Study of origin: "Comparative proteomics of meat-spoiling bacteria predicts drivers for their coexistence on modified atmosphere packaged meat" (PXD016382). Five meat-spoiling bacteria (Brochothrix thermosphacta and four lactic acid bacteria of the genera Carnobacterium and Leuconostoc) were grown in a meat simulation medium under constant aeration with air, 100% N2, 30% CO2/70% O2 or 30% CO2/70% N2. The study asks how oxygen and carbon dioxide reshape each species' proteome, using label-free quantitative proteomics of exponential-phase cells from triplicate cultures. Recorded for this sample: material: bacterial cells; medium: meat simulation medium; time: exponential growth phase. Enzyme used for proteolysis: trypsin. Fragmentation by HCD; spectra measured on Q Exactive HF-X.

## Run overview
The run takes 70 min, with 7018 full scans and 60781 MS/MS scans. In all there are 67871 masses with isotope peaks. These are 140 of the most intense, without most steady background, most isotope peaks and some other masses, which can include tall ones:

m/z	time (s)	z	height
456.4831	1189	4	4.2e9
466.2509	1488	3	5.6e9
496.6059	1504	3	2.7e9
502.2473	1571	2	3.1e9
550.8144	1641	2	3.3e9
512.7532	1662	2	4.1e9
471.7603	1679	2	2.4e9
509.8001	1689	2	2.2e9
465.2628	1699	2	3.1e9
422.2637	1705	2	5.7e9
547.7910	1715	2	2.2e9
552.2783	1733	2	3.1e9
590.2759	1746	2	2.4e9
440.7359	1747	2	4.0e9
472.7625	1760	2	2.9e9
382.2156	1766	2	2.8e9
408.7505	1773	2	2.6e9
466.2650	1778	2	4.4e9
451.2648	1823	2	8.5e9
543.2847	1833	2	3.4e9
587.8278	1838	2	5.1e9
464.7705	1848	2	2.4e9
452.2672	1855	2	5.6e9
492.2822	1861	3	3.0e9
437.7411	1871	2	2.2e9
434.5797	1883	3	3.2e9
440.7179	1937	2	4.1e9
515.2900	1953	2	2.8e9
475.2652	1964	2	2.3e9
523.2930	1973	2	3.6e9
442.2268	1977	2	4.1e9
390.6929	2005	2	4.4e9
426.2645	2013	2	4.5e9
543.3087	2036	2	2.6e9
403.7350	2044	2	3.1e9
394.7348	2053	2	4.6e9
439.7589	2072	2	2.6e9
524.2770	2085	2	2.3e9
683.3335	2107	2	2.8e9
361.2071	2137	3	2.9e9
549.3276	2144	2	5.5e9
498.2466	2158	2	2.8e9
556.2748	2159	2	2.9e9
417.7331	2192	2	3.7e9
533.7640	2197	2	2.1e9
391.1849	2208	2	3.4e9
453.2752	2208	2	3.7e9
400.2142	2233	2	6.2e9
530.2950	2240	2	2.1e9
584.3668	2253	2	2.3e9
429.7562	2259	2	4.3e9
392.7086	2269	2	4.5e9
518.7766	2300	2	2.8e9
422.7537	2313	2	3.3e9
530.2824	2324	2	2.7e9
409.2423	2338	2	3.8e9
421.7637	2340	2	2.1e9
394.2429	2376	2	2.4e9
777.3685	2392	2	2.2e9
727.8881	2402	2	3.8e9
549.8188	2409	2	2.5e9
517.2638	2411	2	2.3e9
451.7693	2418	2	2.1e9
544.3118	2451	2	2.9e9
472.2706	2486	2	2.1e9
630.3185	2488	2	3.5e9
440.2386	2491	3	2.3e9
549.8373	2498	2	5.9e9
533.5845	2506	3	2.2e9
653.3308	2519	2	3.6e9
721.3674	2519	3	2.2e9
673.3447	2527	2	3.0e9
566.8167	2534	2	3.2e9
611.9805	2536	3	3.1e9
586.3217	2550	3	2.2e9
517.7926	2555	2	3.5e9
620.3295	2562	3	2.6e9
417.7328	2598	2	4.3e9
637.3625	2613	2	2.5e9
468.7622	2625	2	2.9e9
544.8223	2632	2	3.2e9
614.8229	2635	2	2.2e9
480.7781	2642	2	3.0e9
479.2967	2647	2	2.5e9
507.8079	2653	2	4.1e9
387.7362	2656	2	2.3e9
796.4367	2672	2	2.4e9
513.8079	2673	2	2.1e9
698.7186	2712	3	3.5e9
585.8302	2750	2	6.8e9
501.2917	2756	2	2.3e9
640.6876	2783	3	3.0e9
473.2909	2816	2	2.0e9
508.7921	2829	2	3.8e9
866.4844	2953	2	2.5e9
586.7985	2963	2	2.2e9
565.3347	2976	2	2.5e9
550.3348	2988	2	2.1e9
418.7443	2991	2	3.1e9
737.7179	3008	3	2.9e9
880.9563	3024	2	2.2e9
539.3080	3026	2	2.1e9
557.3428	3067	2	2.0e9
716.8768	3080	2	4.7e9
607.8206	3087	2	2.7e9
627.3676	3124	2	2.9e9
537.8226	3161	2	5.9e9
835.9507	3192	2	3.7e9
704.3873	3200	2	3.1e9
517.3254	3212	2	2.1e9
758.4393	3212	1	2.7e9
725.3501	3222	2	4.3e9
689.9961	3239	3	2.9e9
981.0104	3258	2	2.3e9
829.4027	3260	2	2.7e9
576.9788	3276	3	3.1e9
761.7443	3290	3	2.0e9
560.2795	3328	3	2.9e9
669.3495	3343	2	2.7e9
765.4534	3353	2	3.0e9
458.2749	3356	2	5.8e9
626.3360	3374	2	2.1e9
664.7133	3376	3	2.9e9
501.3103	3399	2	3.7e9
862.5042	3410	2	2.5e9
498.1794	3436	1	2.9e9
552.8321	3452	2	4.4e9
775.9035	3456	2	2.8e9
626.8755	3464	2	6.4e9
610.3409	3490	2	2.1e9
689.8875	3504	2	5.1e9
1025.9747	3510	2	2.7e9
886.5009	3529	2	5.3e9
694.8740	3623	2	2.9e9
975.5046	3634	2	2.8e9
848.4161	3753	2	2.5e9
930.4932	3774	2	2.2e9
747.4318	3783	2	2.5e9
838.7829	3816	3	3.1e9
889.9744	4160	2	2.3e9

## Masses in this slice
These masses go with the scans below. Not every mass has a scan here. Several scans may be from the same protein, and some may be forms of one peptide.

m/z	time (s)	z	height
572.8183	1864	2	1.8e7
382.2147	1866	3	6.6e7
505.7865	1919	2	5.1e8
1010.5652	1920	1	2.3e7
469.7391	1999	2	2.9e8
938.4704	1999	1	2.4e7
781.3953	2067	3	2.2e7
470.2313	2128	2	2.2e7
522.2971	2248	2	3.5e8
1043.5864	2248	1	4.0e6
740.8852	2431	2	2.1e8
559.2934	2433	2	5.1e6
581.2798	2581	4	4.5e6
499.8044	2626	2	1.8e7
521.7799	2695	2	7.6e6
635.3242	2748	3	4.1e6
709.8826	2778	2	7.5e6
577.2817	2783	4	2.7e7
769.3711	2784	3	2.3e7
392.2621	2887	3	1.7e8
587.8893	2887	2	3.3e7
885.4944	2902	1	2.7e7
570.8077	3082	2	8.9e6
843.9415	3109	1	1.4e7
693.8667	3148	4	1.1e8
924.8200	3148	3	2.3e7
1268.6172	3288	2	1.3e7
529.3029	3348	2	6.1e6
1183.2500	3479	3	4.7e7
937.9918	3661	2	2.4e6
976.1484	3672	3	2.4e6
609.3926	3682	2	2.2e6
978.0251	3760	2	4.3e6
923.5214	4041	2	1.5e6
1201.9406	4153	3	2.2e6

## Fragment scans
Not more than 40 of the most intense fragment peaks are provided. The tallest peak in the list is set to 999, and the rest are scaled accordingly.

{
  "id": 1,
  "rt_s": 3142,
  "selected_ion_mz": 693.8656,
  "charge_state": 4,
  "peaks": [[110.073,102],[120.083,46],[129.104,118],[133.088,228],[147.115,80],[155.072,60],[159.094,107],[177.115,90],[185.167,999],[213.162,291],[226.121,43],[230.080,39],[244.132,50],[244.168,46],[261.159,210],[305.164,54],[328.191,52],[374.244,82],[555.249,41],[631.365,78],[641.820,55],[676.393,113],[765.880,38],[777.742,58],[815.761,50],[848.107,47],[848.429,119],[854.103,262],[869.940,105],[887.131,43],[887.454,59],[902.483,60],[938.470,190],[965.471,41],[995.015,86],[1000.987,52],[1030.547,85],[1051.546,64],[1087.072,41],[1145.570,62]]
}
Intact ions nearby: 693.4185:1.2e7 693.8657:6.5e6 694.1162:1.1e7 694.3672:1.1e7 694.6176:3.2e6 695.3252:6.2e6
Sequence: LVDNGTALIHGITGQHDGAGVDAWINK, 99%
Matched peaks:
147.115  y1
261.159  y2
374.244  y3
631.365  y5
902.483  y8
1030.547  y10
1145.570  y11
641.820  y12^2
869.940  y17^2
938.470  y18^2
995.015  y19^2
1051.546  y20^2
1087.072  y21^2
777.742  y23^3
815.761  y24^3
854.103  y25^3
887.131  y26^3
213.162  b2
328.191  b3
129.104  y1-H2O
244.132  y2-NH3
185.167  a2
230.080  int. DN
110.073  Imm-H
159.094  Imm-W

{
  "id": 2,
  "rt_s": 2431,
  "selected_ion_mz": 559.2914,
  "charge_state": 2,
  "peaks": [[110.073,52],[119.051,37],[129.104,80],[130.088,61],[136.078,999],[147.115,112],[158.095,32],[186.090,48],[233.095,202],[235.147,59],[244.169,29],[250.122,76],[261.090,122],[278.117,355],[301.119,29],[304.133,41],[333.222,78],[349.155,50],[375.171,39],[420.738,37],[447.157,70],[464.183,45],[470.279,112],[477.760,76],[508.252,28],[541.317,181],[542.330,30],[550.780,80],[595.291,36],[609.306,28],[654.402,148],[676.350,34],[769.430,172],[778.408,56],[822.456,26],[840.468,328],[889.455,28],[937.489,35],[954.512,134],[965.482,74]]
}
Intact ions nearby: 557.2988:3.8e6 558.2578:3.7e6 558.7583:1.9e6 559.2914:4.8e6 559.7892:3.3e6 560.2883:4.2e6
Sequence: YNADIAHSVK, 99%
Matched peaks:
147.115  y1
470.279  y4
541.317  y5
654.402  y6
769.430  y7
840.468  y8
420.738  y8^2
954.512  y9
477.760  y9^2
278.117  b2
349.155  b3
464.183  b4
129.104  y1-H2O
130.088  y1-NH3
822.456  y8-H2O
937.489  y9-NH3
261.090  b2-NH3
447.157  b4-NH3
250.122  a2
550.780  precursor-NH3^2
158.095  int. NA-CO
186.090  int. NA
301.119  int. NAD
110.073  Imm-H
136.078  Imm-Y

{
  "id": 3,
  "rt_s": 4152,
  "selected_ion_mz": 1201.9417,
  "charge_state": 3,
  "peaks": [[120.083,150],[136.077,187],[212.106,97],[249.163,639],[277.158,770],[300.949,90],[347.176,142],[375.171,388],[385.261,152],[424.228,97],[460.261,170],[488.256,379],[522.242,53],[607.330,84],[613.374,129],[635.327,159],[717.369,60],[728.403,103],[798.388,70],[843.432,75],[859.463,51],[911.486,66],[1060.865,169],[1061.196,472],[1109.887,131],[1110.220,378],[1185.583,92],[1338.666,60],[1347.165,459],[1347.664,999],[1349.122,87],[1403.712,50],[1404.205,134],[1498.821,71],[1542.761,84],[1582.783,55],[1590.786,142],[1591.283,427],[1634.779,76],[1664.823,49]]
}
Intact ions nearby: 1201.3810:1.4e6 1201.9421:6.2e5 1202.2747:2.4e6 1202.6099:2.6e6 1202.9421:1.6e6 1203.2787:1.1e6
Sequence: YIFPGGYIPNIAENIGHIMNSSMQIDDVEPLR, 90%
Matched peaks:
385.261  y3
613.374  y5
728.403  y6
843.432  y7
1634.779  y14
1347.165  y24^2
1403.712  y25^2
1590.786  y29^2
1060.865  y29^3
1109.887  y30^3
277.158  b2
424.228  b3
635.327  b6
798.388  b7
1338.666  y24-NH3^2
249.163  a2
607.330  a6
212.106  int. PN
375.171  int. PGGY
488.256  int. YIPN
120.083  Imm-F
136.077  Imm-Y
1061.196  y29^3 isotope
1110.220  y30^3 isotope
1347.664  y24^2 isotope
1404.205  y25^2 isotope
1591.283  y29^2 isotope

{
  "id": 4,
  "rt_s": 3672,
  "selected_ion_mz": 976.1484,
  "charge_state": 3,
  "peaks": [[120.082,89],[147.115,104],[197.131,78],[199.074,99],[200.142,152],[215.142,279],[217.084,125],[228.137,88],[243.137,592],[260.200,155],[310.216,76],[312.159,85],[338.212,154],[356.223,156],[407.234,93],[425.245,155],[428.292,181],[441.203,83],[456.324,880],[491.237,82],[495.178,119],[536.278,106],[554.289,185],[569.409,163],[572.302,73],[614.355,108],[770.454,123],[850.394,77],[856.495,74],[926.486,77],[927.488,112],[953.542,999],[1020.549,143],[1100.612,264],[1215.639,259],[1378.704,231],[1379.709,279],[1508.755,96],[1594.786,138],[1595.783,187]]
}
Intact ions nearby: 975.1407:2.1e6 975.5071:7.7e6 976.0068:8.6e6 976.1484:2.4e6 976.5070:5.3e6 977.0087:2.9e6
Sequence: ASFNAPIDVEFWDGEQVSYGVGEPIAK as its M+1 isotope, 55%
Matched peaks:
147.115  y1
428.292  y4
614.355  y6
770.454  y8
1020.549  y10
200.142  y2-H2O
120.082  Imm-F

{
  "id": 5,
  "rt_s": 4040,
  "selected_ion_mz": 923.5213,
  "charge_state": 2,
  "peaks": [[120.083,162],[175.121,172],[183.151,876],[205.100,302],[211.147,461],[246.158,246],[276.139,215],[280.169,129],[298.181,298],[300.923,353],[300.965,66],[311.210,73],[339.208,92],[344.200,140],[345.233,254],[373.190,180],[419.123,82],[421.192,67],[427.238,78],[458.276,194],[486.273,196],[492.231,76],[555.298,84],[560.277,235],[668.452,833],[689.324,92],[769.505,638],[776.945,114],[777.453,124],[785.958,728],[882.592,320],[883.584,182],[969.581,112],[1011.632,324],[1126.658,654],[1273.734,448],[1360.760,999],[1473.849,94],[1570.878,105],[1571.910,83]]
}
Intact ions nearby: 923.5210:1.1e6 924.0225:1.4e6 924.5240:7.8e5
Sequence: FGAPISFDELTPLLVAR, 99%
Matched peaks:
175.121  y1
246.158  y2
345.233  y3
668.452  y6
769.505  y7
882.592  y8
1011.632  y9
1126.658  y10
1273.734  y11
1360.760  y12
1473.849  y13
1570.878  y14
785.958  y14^2
205.100  b2
276.139  b3
373.190  b4
486.273  b5
776.945  y14-H2O^2
777.453  y14-NH3^2
555.298  b6-H2O
183.151  int. PI-CO
211.147  int. PI
280.169  int. PIS-H2O
298.181  int. PIS
339.208  int. GAPI
560.277  int. PISFD
689.324  int. PISFDE
120.083  Imm-F

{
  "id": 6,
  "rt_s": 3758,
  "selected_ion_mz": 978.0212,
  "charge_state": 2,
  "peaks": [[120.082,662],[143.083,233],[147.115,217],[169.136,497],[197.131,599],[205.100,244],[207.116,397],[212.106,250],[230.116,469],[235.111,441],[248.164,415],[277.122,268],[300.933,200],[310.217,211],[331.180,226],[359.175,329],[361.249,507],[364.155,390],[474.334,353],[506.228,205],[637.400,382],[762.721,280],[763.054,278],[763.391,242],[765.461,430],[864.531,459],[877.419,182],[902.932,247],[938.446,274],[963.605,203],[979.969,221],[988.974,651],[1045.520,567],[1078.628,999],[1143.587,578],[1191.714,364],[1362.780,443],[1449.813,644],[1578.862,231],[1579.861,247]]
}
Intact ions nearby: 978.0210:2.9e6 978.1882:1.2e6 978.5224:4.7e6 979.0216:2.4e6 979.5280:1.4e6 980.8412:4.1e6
Sequence: AASFESGNIDVVQYLLTK, 99%
Matched peaks:
147.115  y1
248.164  y2
361.249  y3
474.334  y4
637.400  y5
765.461  y6
864.531  y7
963.605  y8
1078.628  y9
1191.714  y10
1362.780  y12
1449.813  y13
1578.862  y14
143.083  b2
230.116  b3
506.228  b5
877.419  b9
212.106  b3-H2O
359.175  b4-H2O
207.116  int. SF-CO
235.111  int. SF
277.122  int. FE
364.155  int. SFE
120.082  Imm-F
1579.861  y14 isotope

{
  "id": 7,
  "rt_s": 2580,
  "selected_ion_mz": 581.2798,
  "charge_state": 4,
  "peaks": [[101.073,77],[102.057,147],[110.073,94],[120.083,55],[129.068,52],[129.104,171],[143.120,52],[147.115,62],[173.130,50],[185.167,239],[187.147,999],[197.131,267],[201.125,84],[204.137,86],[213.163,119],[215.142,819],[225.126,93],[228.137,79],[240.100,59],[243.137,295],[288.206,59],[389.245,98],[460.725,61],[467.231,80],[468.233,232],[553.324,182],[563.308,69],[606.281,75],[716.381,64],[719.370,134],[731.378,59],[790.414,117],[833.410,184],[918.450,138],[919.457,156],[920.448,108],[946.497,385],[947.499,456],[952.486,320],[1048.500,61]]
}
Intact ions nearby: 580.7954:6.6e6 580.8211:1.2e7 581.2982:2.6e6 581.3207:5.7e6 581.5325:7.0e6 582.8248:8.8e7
Sequence: ELEQTYDHVTSVGM[Oxidation]FEHVGK, 90%
Matched peaks:
147.115  y1
204.137  y2
716.381  y6
920.448  y8
460.725  y8^2
243.137  b2
129.104  y1-H2O
225.126  b2-H2O
102.057  a1
215.142  a2
101.073  Imm-Q
110.073  Imm-H
120.083  Imm-F
Likely interfering peptide: TILNLNDTEK [z=2] - y5 606.281, y6 719.370, y7 833.410, y8 946.497

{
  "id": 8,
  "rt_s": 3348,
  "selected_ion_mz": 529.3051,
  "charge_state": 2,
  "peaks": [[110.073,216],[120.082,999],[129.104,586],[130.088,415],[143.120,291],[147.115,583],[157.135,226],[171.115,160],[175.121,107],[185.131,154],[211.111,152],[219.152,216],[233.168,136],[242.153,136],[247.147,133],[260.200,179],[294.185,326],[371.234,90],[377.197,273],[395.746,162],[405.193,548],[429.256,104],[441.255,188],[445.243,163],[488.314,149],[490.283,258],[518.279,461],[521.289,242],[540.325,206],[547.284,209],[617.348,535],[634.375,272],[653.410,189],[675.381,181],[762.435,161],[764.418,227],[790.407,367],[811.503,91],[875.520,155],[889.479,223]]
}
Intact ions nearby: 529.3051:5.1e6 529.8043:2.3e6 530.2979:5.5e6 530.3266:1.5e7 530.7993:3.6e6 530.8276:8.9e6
Sequence: LN[Ammonia-loss]GHIVFFK, 70%
Matched peaks:
147.115  y1
294.185  y2
441.255  y3
540.325  y4
653.410  y5
211.111  b2
405.193  b4
518.279  b5
617.348  b6
764.418  b7
129.104  y1-H2O
130.088  y1-NH3
377.197  a4
490.283  a5
219.152  int. VF-CO
247.147  int. VF
110.073  Imm-H
120.082  Imm-F

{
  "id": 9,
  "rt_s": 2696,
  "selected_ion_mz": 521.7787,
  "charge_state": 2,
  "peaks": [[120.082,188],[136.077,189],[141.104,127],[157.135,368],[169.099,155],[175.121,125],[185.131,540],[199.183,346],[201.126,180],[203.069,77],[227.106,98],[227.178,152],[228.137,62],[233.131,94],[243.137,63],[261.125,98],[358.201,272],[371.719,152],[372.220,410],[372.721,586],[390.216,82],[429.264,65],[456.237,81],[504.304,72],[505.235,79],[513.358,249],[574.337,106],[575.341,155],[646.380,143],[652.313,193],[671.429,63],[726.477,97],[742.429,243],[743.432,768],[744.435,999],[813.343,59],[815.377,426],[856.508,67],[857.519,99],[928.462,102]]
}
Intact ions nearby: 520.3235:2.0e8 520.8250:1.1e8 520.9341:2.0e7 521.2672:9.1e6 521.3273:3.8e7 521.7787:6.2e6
Sequence: ILYFDQSR as its M+1 isotope, 99%
Matched peaks:
175.121  y1
390.216  y3
652.313  y5
815.377  y6
928.462  y7
227.178  b2
199.183  a2
120.082  Imm-F
136.077  Imm-Y

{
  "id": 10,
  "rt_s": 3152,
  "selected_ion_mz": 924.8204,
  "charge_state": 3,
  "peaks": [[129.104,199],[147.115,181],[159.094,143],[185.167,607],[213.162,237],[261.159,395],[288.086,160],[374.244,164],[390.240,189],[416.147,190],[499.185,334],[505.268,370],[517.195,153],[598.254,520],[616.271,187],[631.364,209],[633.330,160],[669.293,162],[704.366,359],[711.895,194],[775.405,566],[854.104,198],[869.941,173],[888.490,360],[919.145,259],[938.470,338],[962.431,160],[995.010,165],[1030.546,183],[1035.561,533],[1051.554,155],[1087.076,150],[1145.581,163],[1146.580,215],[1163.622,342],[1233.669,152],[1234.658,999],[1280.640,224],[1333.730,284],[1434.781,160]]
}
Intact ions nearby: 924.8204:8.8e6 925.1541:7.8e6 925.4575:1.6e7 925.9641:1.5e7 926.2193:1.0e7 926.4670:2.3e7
Same neutral mass as scan 1, at another charge and at about the same time. Shared peaks include scan 1's y10, y11, y17^2, y18^2, y19^2, y20^2, y21^2 and y25^3.
Sequence: LVDNGTALIHGITGQHDGAGVDAWINK, 90%
Matched peaks:
147.115  y1
261.159  y2
374.244  y3
631.364  y5
1030.546  y10
1145.581  y11
869.941  y17^2
938.470  y18^2
995.010  y19^2
1051.554  y20^2
1087.076  y21^2
1280.640  y25^2
854.104  y25^3
213.162  b2
129.104  y1-H2O
185.167  a2
919.145  precursor-NH3^3
159.094  Imm-W
1146.580  y11 isotope

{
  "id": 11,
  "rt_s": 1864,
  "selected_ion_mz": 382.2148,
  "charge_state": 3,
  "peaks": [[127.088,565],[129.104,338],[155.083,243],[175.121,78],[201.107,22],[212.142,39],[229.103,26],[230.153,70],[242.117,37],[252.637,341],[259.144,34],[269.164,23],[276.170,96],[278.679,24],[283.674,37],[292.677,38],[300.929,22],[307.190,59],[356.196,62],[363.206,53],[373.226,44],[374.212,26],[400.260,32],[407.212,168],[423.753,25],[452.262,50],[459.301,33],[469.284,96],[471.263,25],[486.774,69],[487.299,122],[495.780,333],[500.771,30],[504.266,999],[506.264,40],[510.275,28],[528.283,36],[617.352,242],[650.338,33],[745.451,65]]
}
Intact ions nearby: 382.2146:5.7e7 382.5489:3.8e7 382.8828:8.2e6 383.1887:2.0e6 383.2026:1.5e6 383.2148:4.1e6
Sequence: GPSGTKLPMTR, 99%
Matched peaks:
175.121  y1
276.170  y2
407.212  y3
504.266  y4
252.637  y4^2
617.352  y5
745.451  y6
373.226  y6^2
423.753  y7^2
452.262  y8^2
495.780  y9^2
363.206  y10^3
155.083  b2
242.117  b3
528.283  b6
259.144  y2-NH3
486.774  y9-H2O^2
510.275  b6-H2O
127.088  a2
201.107  int. PM-CO
212.142  int. TK-H2O
229.103  int. PM
230.153  int. TK
400.260  int. GTKL
471.263  int. PSGTK

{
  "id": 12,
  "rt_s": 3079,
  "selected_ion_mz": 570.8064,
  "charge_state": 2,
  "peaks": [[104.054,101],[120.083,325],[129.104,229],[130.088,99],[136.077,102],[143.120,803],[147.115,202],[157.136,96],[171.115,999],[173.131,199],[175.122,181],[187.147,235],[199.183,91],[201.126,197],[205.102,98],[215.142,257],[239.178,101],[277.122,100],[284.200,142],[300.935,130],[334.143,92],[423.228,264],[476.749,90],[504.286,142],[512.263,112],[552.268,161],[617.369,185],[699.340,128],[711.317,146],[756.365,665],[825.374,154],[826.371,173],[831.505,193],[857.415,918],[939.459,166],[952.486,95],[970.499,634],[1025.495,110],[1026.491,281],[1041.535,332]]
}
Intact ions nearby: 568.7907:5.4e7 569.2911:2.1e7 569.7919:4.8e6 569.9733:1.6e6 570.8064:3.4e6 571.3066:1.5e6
Sequence: VALTGFEFEK, 99%
Matched peaks:
147.115  y1
423.228  y3
552.268  y4
699.340  y5
756.365  y6
857.415  y7
970.499  y8
1041.535  y9
171.115  b2
284.200  b3
129.104  y1-H2O
130.088  y1-NH3
952.486  y8-H2O
476.749  y8-H2O^2
512.263  y9-H2O^2
143.120  a2
187.147  int. LT-CO
215.142  int. LT
277.122  int. FE
334.143  int. GFE
120.083  Imm-F

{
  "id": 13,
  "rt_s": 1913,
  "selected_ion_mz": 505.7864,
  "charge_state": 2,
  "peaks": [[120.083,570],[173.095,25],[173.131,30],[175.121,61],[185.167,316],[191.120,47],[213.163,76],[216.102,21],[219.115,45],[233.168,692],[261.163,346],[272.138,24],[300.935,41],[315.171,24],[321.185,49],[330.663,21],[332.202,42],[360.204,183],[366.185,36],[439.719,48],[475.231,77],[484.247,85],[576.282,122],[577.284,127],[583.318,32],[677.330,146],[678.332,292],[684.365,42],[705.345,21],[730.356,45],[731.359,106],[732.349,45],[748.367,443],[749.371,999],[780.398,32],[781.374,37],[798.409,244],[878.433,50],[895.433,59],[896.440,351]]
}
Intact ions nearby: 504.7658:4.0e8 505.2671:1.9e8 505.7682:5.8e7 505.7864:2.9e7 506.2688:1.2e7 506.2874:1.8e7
Sequence: LVNTVYSSK, 90%
Matched peaks:
321.185  y3
484.247  y4
583.318  y5
684.365  y6
798.409  y7
213.163  b2
780.398  y7-H2O
185.167  a2
Likely interfering peptide: IFATTDANR [z=2] - y1 175.121, b2 261.163, b3 332.202, y3 360.204, y4 475.231, y5 576.282, y6 677.330, y7 748.367, y8 895.433

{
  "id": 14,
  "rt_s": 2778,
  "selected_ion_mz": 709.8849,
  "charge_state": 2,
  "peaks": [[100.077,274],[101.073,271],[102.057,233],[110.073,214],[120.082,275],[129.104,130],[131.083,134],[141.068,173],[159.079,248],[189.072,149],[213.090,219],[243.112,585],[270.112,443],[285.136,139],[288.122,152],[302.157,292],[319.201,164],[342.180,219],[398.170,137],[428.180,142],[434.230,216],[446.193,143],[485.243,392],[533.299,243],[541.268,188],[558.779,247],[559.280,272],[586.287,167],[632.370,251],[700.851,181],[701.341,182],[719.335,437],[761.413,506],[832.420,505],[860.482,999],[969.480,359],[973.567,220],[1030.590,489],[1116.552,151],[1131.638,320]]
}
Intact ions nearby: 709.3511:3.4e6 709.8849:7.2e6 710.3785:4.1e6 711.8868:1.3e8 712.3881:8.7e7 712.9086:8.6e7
Sequence: ASETGIVEVVDTAK, 99%
Matched peaks:
319.201  y3
434.230  y4
533.299  y5
632.370  y6
761.413  y7
860.482  y8
973.567  y9
1030.590  y10
1131.638  y11
159.079  b2
288.122  b3
446.193  b5
559.280  b6
129.104  y1-H2O
141.068  b2-H2O
270.112  b3-H2O
428.180  b5-H2O
541.268  b6-H2O
131.083  a2
102.057  Imm-E
Likely interfering peptide: MGIFHLNQMGNR [z=2] - b2 189.072, b3 302.157, b5 586.287, y6 719.335, y7 832.420, y8 969.480, y9 1116.552

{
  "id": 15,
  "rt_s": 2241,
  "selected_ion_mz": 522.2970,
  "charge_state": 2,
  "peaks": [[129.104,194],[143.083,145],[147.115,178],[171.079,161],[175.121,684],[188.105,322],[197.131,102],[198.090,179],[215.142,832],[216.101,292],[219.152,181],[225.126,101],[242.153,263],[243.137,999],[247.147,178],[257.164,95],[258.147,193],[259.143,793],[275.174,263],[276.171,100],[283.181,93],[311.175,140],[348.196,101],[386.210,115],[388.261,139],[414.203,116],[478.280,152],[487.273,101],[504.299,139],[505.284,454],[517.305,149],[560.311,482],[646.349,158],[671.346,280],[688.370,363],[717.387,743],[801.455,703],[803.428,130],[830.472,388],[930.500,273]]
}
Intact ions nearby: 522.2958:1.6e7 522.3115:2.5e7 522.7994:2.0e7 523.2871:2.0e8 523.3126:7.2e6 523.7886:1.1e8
Sequence: IEIQGDLQK, 99%
Matched peaks:
147.115  y1
275.174  y2
388.261  y3
560.311  y5
688.370  y6
801.455  y7
930.500  y8
243.137  b2
129.104  y1-H2O
257.164  y2-H2O
258.147  y2-NH3
671.346  y6-NH3
225.126  b2-H2O
215.142  a2
242.153  int. IQ
414.203  int. IQGD

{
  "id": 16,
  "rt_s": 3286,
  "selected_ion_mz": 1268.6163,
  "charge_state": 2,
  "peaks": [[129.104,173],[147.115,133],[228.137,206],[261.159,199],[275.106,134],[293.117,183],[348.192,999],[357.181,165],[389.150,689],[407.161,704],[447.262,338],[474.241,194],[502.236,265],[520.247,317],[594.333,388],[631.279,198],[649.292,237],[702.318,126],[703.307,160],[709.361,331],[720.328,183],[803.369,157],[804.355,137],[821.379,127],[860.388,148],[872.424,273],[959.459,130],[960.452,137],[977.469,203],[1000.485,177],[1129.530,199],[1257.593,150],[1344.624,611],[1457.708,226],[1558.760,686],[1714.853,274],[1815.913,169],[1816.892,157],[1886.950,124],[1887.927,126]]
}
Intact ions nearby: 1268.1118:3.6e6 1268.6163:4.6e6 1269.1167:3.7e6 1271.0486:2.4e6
Sequence: EYNLEATGVTLSQEQYDFVSNK as its M+1 isotope, 99%
Matched peaks:
147.115  y1
261.159  y2
348.192  y3
447.262  y4
594.333  y5
709.361  y6
872.424  y7
1000.485  y8
1129.530  y9
1257.593  y10
1344.624  y11
1457.708  y12
1558.760  y13
1714.853  y15
1815.913  y16
1886.950  y17
293.117  b2
407.161  b3
520.247  b4
649.292  b5
720.328  b6
821.379  b7
977.469  b9
129.104  y1-H2O
275.106  b2-H2O
389.150  b3-H2O
502.236  b4-H2O
631.279  b5-H2O
702.318  b6-H2O
703.307  b6-NH3
803.369  b7-H2O
804.355  b7-NH3
860.388  b8-H2O
959.459  b9-H2O
960.452  b9-NH3
228.137  int. NL
357.181  int. NLE

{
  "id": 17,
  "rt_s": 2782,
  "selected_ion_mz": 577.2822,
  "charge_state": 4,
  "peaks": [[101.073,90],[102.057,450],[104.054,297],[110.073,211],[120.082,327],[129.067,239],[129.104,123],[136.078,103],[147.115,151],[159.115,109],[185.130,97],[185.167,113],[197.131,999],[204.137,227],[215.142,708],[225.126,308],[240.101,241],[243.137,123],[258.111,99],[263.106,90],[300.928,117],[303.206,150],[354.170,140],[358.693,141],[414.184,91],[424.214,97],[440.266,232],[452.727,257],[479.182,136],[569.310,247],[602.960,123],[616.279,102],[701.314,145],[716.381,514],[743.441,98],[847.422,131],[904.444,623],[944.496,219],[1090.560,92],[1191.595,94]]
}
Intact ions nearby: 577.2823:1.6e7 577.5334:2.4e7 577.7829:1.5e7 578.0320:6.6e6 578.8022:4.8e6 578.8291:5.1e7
Against scan 7, the neutral mass is about 15.99 Da lighter. Shared peaks include scan 7's b2, y1, y2 and y6. Shifted by that mass, divided by the ion's charge: scan 7's y8 to 904.444, y8^2 to 452.727.
Sequence: ELEQTYDHVTSVGMFEHVGK, 99%
Matched peaks:
147.115  y1
204.137  y2
303.206  y3
440.266  y4
569.310  y5
716.381  y6
358.693  y6^2
847.422  y7
424.214  y7^2
904.444  y8
452.727  y8^2
1191.595  y11
602.960  y16^3
243.137  b2
129.104  y1-H2O
225.126  b2-H2O
354.170  b3-H2O
102.057  a1
215.142  a2
240.101  int. EQ-H2O
258.111  int. EQ
414.184  int. FEH
101.073  Imm-Q
104.054  Imm-M
110.073  Imm-H
120.082  Imm-F
136.078  Imm-Y

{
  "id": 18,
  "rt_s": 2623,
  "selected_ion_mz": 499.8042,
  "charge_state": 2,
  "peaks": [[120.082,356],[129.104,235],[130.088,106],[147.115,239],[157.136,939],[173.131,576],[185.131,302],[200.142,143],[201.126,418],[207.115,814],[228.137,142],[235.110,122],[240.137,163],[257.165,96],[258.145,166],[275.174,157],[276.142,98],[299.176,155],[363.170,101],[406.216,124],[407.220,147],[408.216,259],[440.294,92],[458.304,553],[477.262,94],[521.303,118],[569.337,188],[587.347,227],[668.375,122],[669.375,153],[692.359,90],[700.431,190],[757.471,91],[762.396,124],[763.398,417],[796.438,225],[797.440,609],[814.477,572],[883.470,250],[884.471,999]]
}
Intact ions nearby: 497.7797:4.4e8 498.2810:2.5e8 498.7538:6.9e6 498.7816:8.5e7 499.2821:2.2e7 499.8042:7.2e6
Sequence: ALNIEPTIK, 99%
Matched peaks:
147.115  y1
458.304  y4
587.347  y5
700.431  y6
814.477  y7
185.131  b2
299.176  b3
129.104  y1-H2O
130.088  y1-NH3
440.294  y4-H2O
569.337  y5-H2O
157.136  a2

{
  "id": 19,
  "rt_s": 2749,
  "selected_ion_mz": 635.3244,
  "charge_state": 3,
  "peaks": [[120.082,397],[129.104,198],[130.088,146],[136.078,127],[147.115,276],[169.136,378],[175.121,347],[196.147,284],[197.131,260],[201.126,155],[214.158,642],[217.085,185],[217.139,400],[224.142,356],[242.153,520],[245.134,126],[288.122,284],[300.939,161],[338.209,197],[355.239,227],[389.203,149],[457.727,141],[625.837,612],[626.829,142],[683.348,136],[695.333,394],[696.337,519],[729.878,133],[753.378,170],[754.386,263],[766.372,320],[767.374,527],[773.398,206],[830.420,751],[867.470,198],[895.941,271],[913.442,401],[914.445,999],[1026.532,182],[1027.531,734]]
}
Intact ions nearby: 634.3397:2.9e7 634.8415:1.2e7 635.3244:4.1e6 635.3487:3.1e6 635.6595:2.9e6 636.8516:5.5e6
Sequence: IMNSSMQIDDVEPLRR, 90%
Matched peaks:
175.121  y1
729.878  y12^2
773.398  y13^2
830.420  y14^2
895.941  y15^2
245.134  b2
217.139  a2

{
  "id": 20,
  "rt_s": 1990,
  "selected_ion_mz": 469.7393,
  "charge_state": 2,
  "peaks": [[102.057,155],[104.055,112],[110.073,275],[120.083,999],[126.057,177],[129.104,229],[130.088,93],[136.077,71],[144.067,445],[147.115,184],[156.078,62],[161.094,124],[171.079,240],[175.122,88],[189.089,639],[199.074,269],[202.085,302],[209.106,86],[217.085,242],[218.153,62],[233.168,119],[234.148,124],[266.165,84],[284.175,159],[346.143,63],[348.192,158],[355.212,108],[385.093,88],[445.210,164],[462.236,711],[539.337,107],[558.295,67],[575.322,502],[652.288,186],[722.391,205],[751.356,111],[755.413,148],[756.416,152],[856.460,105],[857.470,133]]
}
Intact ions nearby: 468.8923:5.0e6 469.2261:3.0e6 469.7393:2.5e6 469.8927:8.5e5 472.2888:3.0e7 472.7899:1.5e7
Sequence: ESFLNNSK, 99%
Matched peaks:
147.115  y1
234.148  y2
348.192  y3
462.236  y4
575.322  y5
722.391  y6
217.085  b2
129.104  y1-H2O
130.088  y1-NH3
445.210  y4-NH3
558.295  y5-NH3
199.074  b2-H2O
346.143  b3-H2O
102.057  a1
189.089  a2
202.085  int. NS
120.083  Imm-F
Likely interfering peptide: DTANM[Oxidation]TSEALAHK [z=3] - y2 284.175, y3 355.212, y5 539.337, y7 755.413, y8 856.460

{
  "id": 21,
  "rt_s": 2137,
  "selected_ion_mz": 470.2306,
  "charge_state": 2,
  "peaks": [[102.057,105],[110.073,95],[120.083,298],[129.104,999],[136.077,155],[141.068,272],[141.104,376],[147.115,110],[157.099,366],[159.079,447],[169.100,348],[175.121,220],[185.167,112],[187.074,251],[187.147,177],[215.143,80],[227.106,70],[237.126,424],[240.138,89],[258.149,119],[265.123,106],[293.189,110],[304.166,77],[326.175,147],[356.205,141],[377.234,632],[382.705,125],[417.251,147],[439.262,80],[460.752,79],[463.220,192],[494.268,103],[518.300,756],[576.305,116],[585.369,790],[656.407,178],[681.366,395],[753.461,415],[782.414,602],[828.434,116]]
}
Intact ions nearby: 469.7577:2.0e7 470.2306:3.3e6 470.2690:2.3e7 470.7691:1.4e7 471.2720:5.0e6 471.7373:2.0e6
Sequence: ESFLN[Deamidated]NSK, 35% / ESFLNN[Deamidated]SK, 15%
Same sequence; the site is what is uncertain.
Matched peaks, taking the likeliest candidate:
147.115  y1
463.220  y4
576.305  y5
102.057  a1
120.083  Imm-F

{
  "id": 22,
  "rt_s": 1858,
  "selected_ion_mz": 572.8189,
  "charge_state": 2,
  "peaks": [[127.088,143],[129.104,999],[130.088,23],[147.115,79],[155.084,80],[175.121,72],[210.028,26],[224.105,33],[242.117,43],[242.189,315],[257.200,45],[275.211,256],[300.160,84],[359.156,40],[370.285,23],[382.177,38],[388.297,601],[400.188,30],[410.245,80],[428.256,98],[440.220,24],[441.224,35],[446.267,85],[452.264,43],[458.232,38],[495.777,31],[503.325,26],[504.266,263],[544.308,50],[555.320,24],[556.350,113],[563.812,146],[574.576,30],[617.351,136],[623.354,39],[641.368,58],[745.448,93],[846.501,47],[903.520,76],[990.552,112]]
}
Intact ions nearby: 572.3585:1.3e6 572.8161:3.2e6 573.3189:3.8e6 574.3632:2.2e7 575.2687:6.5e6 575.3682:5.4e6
Same neutral mass as scan 11, at another charge and at about the same time. Recurring here: that scan's b2, b3, y1, y4, y5, y6, y8^2 and y9^2.
Sequence: GPSGTKLPMTR, 99%
Matched peaks:
175.121  y1
504.266  y4
617.351  y5
745.448  y6
846.501  y7
903.520  y8
452.264  y8^2
990.552  y9
495.777  y9^2
544.308  y10^2
155.084  b2
242.117  b3
400.188  b5
641.368  b7
224.105  b3-H2O
382.177  b5-H2O
623.354  b7-H2O
127.088  a2
563.812  precursor-H2O^2

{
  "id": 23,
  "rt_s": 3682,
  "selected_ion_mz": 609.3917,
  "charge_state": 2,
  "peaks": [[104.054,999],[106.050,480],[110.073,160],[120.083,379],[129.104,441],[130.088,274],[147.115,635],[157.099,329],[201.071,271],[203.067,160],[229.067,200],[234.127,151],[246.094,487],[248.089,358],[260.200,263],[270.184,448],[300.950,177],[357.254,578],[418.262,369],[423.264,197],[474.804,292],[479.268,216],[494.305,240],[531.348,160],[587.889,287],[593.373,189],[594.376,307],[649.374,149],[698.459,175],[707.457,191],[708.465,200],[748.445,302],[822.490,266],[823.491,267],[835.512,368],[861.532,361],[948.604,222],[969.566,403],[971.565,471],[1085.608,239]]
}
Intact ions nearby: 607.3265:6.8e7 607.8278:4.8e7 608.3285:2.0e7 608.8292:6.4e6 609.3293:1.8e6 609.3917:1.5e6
Sequence: [Carbamyl]-IILHEVIPIK, 85%
Matched peaks:
147.115  y1
260.200  y2
357.254  y3
698.459  y6
835.512  y7
418.262  y7^2
948.604  y8
474.804  y8^2
531.348  y9^2
157.099  b1
270.184  b2
649.374  b5
748.445  b6
861.532  b7
130.088  y1-NH3
129.104  a1
479.268  int. LHEV
110.073  Imm-H

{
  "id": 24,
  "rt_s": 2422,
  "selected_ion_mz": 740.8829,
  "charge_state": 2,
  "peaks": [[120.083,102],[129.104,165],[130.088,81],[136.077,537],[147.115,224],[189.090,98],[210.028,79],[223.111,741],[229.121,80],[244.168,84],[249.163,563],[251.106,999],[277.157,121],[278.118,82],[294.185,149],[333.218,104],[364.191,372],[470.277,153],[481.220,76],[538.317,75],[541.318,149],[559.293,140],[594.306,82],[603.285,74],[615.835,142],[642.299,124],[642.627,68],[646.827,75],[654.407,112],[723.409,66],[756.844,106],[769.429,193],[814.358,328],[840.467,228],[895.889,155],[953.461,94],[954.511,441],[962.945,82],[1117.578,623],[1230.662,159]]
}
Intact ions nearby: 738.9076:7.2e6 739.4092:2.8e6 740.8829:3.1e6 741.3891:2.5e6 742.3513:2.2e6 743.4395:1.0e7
Relative to scan 2, the neutral mass is about 363.18 Da heavier. The two peak together, so the shorter may have broken off the longer in the ion source. Recurring here: scan 2's y1, y4, y5, y6, y7, y8 and y9.
Sequence: SYIYNADIAHSVK, 99%
Matched peaks:
147.115  y1
333.218  y3
470.277  y4
541.318  y5
654.407  y6
769.429  y7
840.467  y8
954.511  y9
1117.578  y10
559.293  y10^2
1230.662  y11
615.835  y11^2
251.106  b2
364.191  b3
129.104  y1-H2O
130.088  y1-NH3
223.111  a2
229.121  int. DI
249.163  int. YI-CO
277.157  int. YI
278.118  int. YN
136.077  Imm-Y

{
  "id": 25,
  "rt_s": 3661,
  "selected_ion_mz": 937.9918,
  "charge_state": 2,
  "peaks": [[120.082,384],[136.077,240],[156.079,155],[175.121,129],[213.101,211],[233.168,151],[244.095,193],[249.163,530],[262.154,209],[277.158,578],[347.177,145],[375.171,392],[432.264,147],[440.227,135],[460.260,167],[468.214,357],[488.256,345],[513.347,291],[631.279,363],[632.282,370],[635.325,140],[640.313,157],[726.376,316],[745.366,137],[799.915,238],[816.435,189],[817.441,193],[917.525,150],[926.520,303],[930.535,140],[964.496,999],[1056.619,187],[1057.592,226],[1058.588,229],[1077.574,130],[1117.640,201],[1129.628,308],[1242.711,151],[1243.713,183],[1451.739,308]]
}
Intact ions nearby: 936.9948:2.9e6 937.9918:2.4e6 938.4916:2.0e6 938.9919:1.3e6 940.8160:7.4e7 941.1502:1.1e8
Compared with scan 3, this peptide measures about 1728.83 Da lighter. Shared peaks include scan 3's b2 and b6. Shifted by that mass, divided by the ion's charge: scan 3's y29^2 to 726.376 (y14^2 here).
Sequence: YIFPGGYIPNIAENIGH, 99%
Matched peaks:
156.079  y1
213.101  y2
440.227  y4
640.313  y6
964.496  y9
1077.574  y10
1451.739  y14
726.376  y14^2
799.915  y15^2
277.158  b2
635.325  b6
249.163  a2
244.095  int. EN
375.171  int. PGGY
488.256  int. YIPN
120.082  Imm-F
136.077  Imm-Y

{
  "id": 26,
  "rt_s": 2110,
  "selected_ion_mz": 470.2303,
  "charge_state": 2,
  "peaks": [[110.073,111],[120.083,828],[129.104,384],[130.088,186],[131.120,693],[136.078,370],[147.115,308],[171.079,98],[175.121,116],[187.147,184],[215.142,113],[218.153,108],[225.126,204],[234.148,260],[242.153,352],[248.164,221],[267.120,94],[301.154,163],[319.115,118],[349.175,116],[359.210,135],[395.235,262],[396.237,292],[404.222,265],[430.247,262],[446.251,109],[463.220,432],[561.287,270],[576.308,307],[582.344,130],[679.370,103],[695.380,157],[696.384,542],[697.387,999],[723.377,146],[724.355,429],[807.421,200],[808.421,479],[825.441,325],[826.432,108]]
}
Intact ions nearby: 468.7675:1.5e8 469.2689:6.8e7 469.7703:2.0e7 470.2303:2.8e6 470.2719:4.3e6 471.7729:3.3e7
Against scan 20, this peptide measures about 0.98 Da heavier. Shared peaks include scan 20's y1 and y2. Shifted by that mass: that scan's y3 to 349.175, y4 to 463.220, y5 to 576.308, y6 to 723.377.
Sequence: ESFLNN[Deamidated]SK, 90% / ESFLN[Deamidated]NSK, 5%
Same sequence; the site is what is uncertain.
Matched peaks, taking the likeliest candidate:
147.115  y1
234.148  y2
349.175  y3
463.220  y4
576.308  y5
723.377  y6
129.104  y1-H2O
130.088  y1-NH3
120.083  Imm-F

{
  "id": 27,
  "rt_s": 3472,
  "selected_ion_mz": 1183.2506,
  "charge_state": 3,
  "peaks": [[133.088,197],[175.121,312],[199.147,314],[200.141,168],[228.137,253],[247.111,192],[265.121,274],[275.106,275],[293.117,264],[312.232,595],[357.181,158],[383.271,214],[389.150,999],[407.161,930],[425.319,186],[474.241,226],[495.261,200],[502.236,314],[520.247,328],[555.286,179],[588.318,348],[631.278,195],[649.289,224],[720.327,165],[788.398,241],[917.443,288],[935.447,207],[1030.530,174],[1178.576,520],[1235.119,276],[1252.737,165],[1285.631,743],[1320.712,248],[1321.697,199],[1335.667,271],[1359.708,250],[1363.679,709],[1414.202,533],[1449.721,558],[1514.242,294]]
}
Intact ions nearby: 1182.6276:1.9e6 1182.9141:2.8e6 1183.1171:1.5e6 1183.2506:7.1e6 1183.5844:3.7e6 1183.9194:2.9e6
Sequence: EYNLEATGVTLSQEQYDFVSNKIEAEGLQDR as its M+1 isotope, 99%
Matched peaks:
175.121  y1
588.318  y5
788.398  y7
917.443  y8
1030.530  y9
1359.708  y12
1178.576  y20^2
1235.119  y21^2
1285.631  y22^2
1363.679  y24^2
1414.202  y25^2
1449.721  y26^2
1514.242  y27^2
293.117  b2
407.161  b3
520.247  b4
649.289  b5
720.327  b6
275.106  b2-H2O
389.150  b3-H2O
502.236  b4-H2O
631.278  b5-H2O
265.121  a2
200.141  int. NL-CO
228.137  int. NL
357.181  int. NLE

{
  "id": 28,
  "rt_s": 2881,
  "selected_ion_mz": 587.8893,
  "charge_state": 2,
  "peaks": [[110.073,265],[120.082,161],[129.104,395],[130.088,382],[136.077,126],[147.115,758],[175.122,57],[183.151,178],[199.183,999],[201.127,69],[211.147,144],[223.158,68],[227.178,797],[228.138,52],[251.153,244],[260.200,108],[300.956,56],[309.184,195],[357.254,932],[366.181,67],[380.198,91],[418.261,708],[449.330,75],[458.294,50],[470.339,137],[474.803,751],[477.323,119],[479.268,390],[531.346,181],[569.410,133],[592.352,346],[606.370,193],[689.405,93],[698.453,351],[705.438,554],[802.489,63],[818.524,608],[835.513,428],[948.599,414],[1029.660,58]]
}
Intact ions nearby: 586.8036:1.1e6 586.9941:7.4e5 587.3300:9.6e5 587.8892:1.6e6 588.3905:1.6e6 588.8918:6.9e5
Against scan 23, the neutral mass is about 43.00 Da lighter. Recurring here: scan 23's y2, y3, y6, y7, y7^2, y8, y8^2 and y9^2. Shifted by that mass: scan 23's b2 to 227.178, b5 to 606.370, b6 to 705.438, b7 to 818.524.
Sequence: IILHEVIPIK, 99%
Matched peaks:
147.115  y1
260.200  y2
357.254  y3
470.339  y4
569.410  y5
698.453  y6
835.513  y7
418.261  y7^2
948.599  y8
474.803  y8^2
531.346  y9^2
227.178  b2
477.323  b4
606.370  b5
705.438  b6
818.524  b7
458.294  b8^2
129.104  y1-H2O
130.088  y1-NH3
199.183  a2
449.330  a4
183.151  int. IP-CO
211.147  int. IP
223.158  int. LH-CO
251.153  int. LH
366.181  int. HEV
380.198  int. LHE
479.268  int. LHEV
110.073  Imm-H

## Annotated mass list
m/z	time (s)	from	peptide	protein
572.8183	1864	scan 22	GPSGTKLPMTR	Class I SAM-dependent methyltransferase (A0AB35G0I6)
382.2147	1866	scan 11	GPSGTKLPMTR	Class I SAM-dependent methyltransferase (A0AB35G0I6)
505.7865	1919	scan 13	LVNTVYSSK	Class I SAM-dependent methyltransferase (A0AB35G0I6)
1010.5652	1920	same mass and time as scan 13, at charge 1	LVNTVYSSK	Class I SAM-dependent methyltransferase (A0AB35G0I6)
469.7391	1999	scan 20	ESFLNNSK	Class I SAM-dependent methyltransferase (A0AB35G0I6)
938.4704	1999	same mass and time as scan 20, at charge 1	ESFLNNSK	Class I SAM-dependent methyltransferase (A0AB35G0I6)
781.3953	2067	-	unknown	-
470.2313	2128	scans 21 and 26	ESFLNN[Deamidated]SK (site uncertain)	Class I SAM-dependent methyltransferase (A0AB35G0I6)
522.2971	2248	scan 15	IEIQGDLQK	Class I SAM-dependent methyltransferase (A0AB35G0I6)
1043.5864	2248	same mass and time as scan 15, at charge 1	IEIQGDLQK	Class I SAM-dependent methyltransferase (A0AB35G0I6)
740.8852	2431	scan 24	SYIYNADIAHSVK	Class I SAM-dependent methyltransferase (A0AB35G0I6)
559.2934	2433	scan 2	YNADIAHSVK	Class I SAM-dependent methyltransferase (A0AB35G0I6)
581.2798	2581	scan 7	ELEQTYDHVTSVGM[Oxidation]FEHVGK	Class I SAM-dependent methyltransferase (A0AB35G0I6)
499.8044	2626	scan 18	ALNIEPTIK	Predicted phosphoesterase or phosphohydrolase (A0ABP2B4C1)
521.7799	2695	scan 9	ILYFDQSR as its M+1 isotope	Predicted phosphoesterase or phosphohydrolase (A0ABP2B4C1)
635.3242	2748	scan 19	IMNSSMQIDDVEPLRR	Class I SAM-dependent methyltransferase (A0AB35G0I6)
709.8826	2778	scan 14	ASETGIVEVVDTAK	Predicted phosphoesterase or phosphohydrolase (A0ABP2B4C1)
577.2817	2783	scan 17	ELEQTYDHVTSVGMFEHVGK	Class I SAM-dependent methyltransferase (A0AB35G0I6)
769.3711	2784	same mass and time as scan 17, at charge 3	ELEQTYDHVTSVGMFEHVGK	Class I SAM-dependent methyltransferase (A0AB35G0I6)
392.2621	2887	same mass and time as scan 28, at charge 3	IILHEVIPIK	Class I SAM-dependent methyltransferase (A0AB35G0I6)
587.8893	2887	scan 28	IILHEVIPIK	Class I SAM-dependent methyltransferase (A0AB35G0I6)
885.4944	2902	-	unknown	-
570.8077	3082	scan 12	VALTGFEFEK	Predicted phosphoesterase or phosphohydrolase (A0ABP2B4C1)
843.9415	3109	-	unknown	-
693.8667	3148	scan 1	LVDNGTALIHGITGQHDGAGVDAWINK	Class I SAM-dependent methyltransferase (A0AB35G0I6)
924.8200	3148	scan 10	LVDNGTALIHGITGQHDGAGVDAWINK	Class I SAM-dependent methyltransferase (A0AB35G0I6)
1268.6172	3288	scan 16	EYNLEATGVTLSQEQYDFVSNK as its M+1 isotope	Class I SAM-dependent methyltransferase (A0AB35G0I6)
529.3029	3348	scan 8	LN[Ammonia-loss]GHIVFFK (uncertain)	Predicted phosphoesterase or phosphohydrolase (A0ABP2B4C1), if the peptide is right
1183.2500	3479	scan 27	EYNLEATGVTLSQEQYDFVSNKIEAEGLQDR as its M+1 isotope	Class I SAM-dependent methyltransferase (A0AB35G0I6)
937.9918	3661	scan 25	YIFPGGYIPNIAENIGH	Class I SAM-dependent methyltransferase (A0AB35G0I6)
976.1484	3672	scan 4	ASFNAPIDVEFWDGEQVSYGVGEPIAK as its M+1 isotope (uncertain)	Class I SAM-dependent methyltransferase (A0AB35G0I6), if the peptide is right
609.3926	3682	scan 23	[Carbamyl]-IILHEVIPIK	Class I SAM-dependent methyltransferase (A0AB35G0I6)
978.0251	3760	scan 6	AASFESGNIDVVQYLLTK	Class I SAM-dependent methyltransferase (A0AB35G0I6)
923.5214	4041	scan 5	FGAPISFDELTPLLVAR	Predicted phosphoesterase or phosphohydrolase (A0ABP2B4C1)
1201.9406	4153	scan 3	YIFPGGYIPNIAENIGHIMNSSMQIDDVEPLR	Class I SAM-dependent methyltransferase (A0AB35G0I6)

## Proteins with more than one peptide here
- Scans 1, 2, 3, 6, 7, 10, 11, 13, 15, 16, 17, 19, 20, 22, 23, 24, 25, 26, 27 and 28: 15 peptides of Class I SAM-dependent methyltransferase (KII88_06175, A0AB35G0I6). These scans cover residues 40-49, 68-93, 185-215, 225-244, 258-317 and 357-398 of its 398 residues. Scans 4 and 21 may belong here too.
- Scans 5, 9, 12, 14 and 18: 5 peptides of Predicted phosphoesterase or phosphohydrolase (C122C_0439, A0ABP2B4C1). These scans cover residues 15-22, 28-36, 101-114, 168-184 and 264-273 of its 286 residues. Scan 8 may belong here too.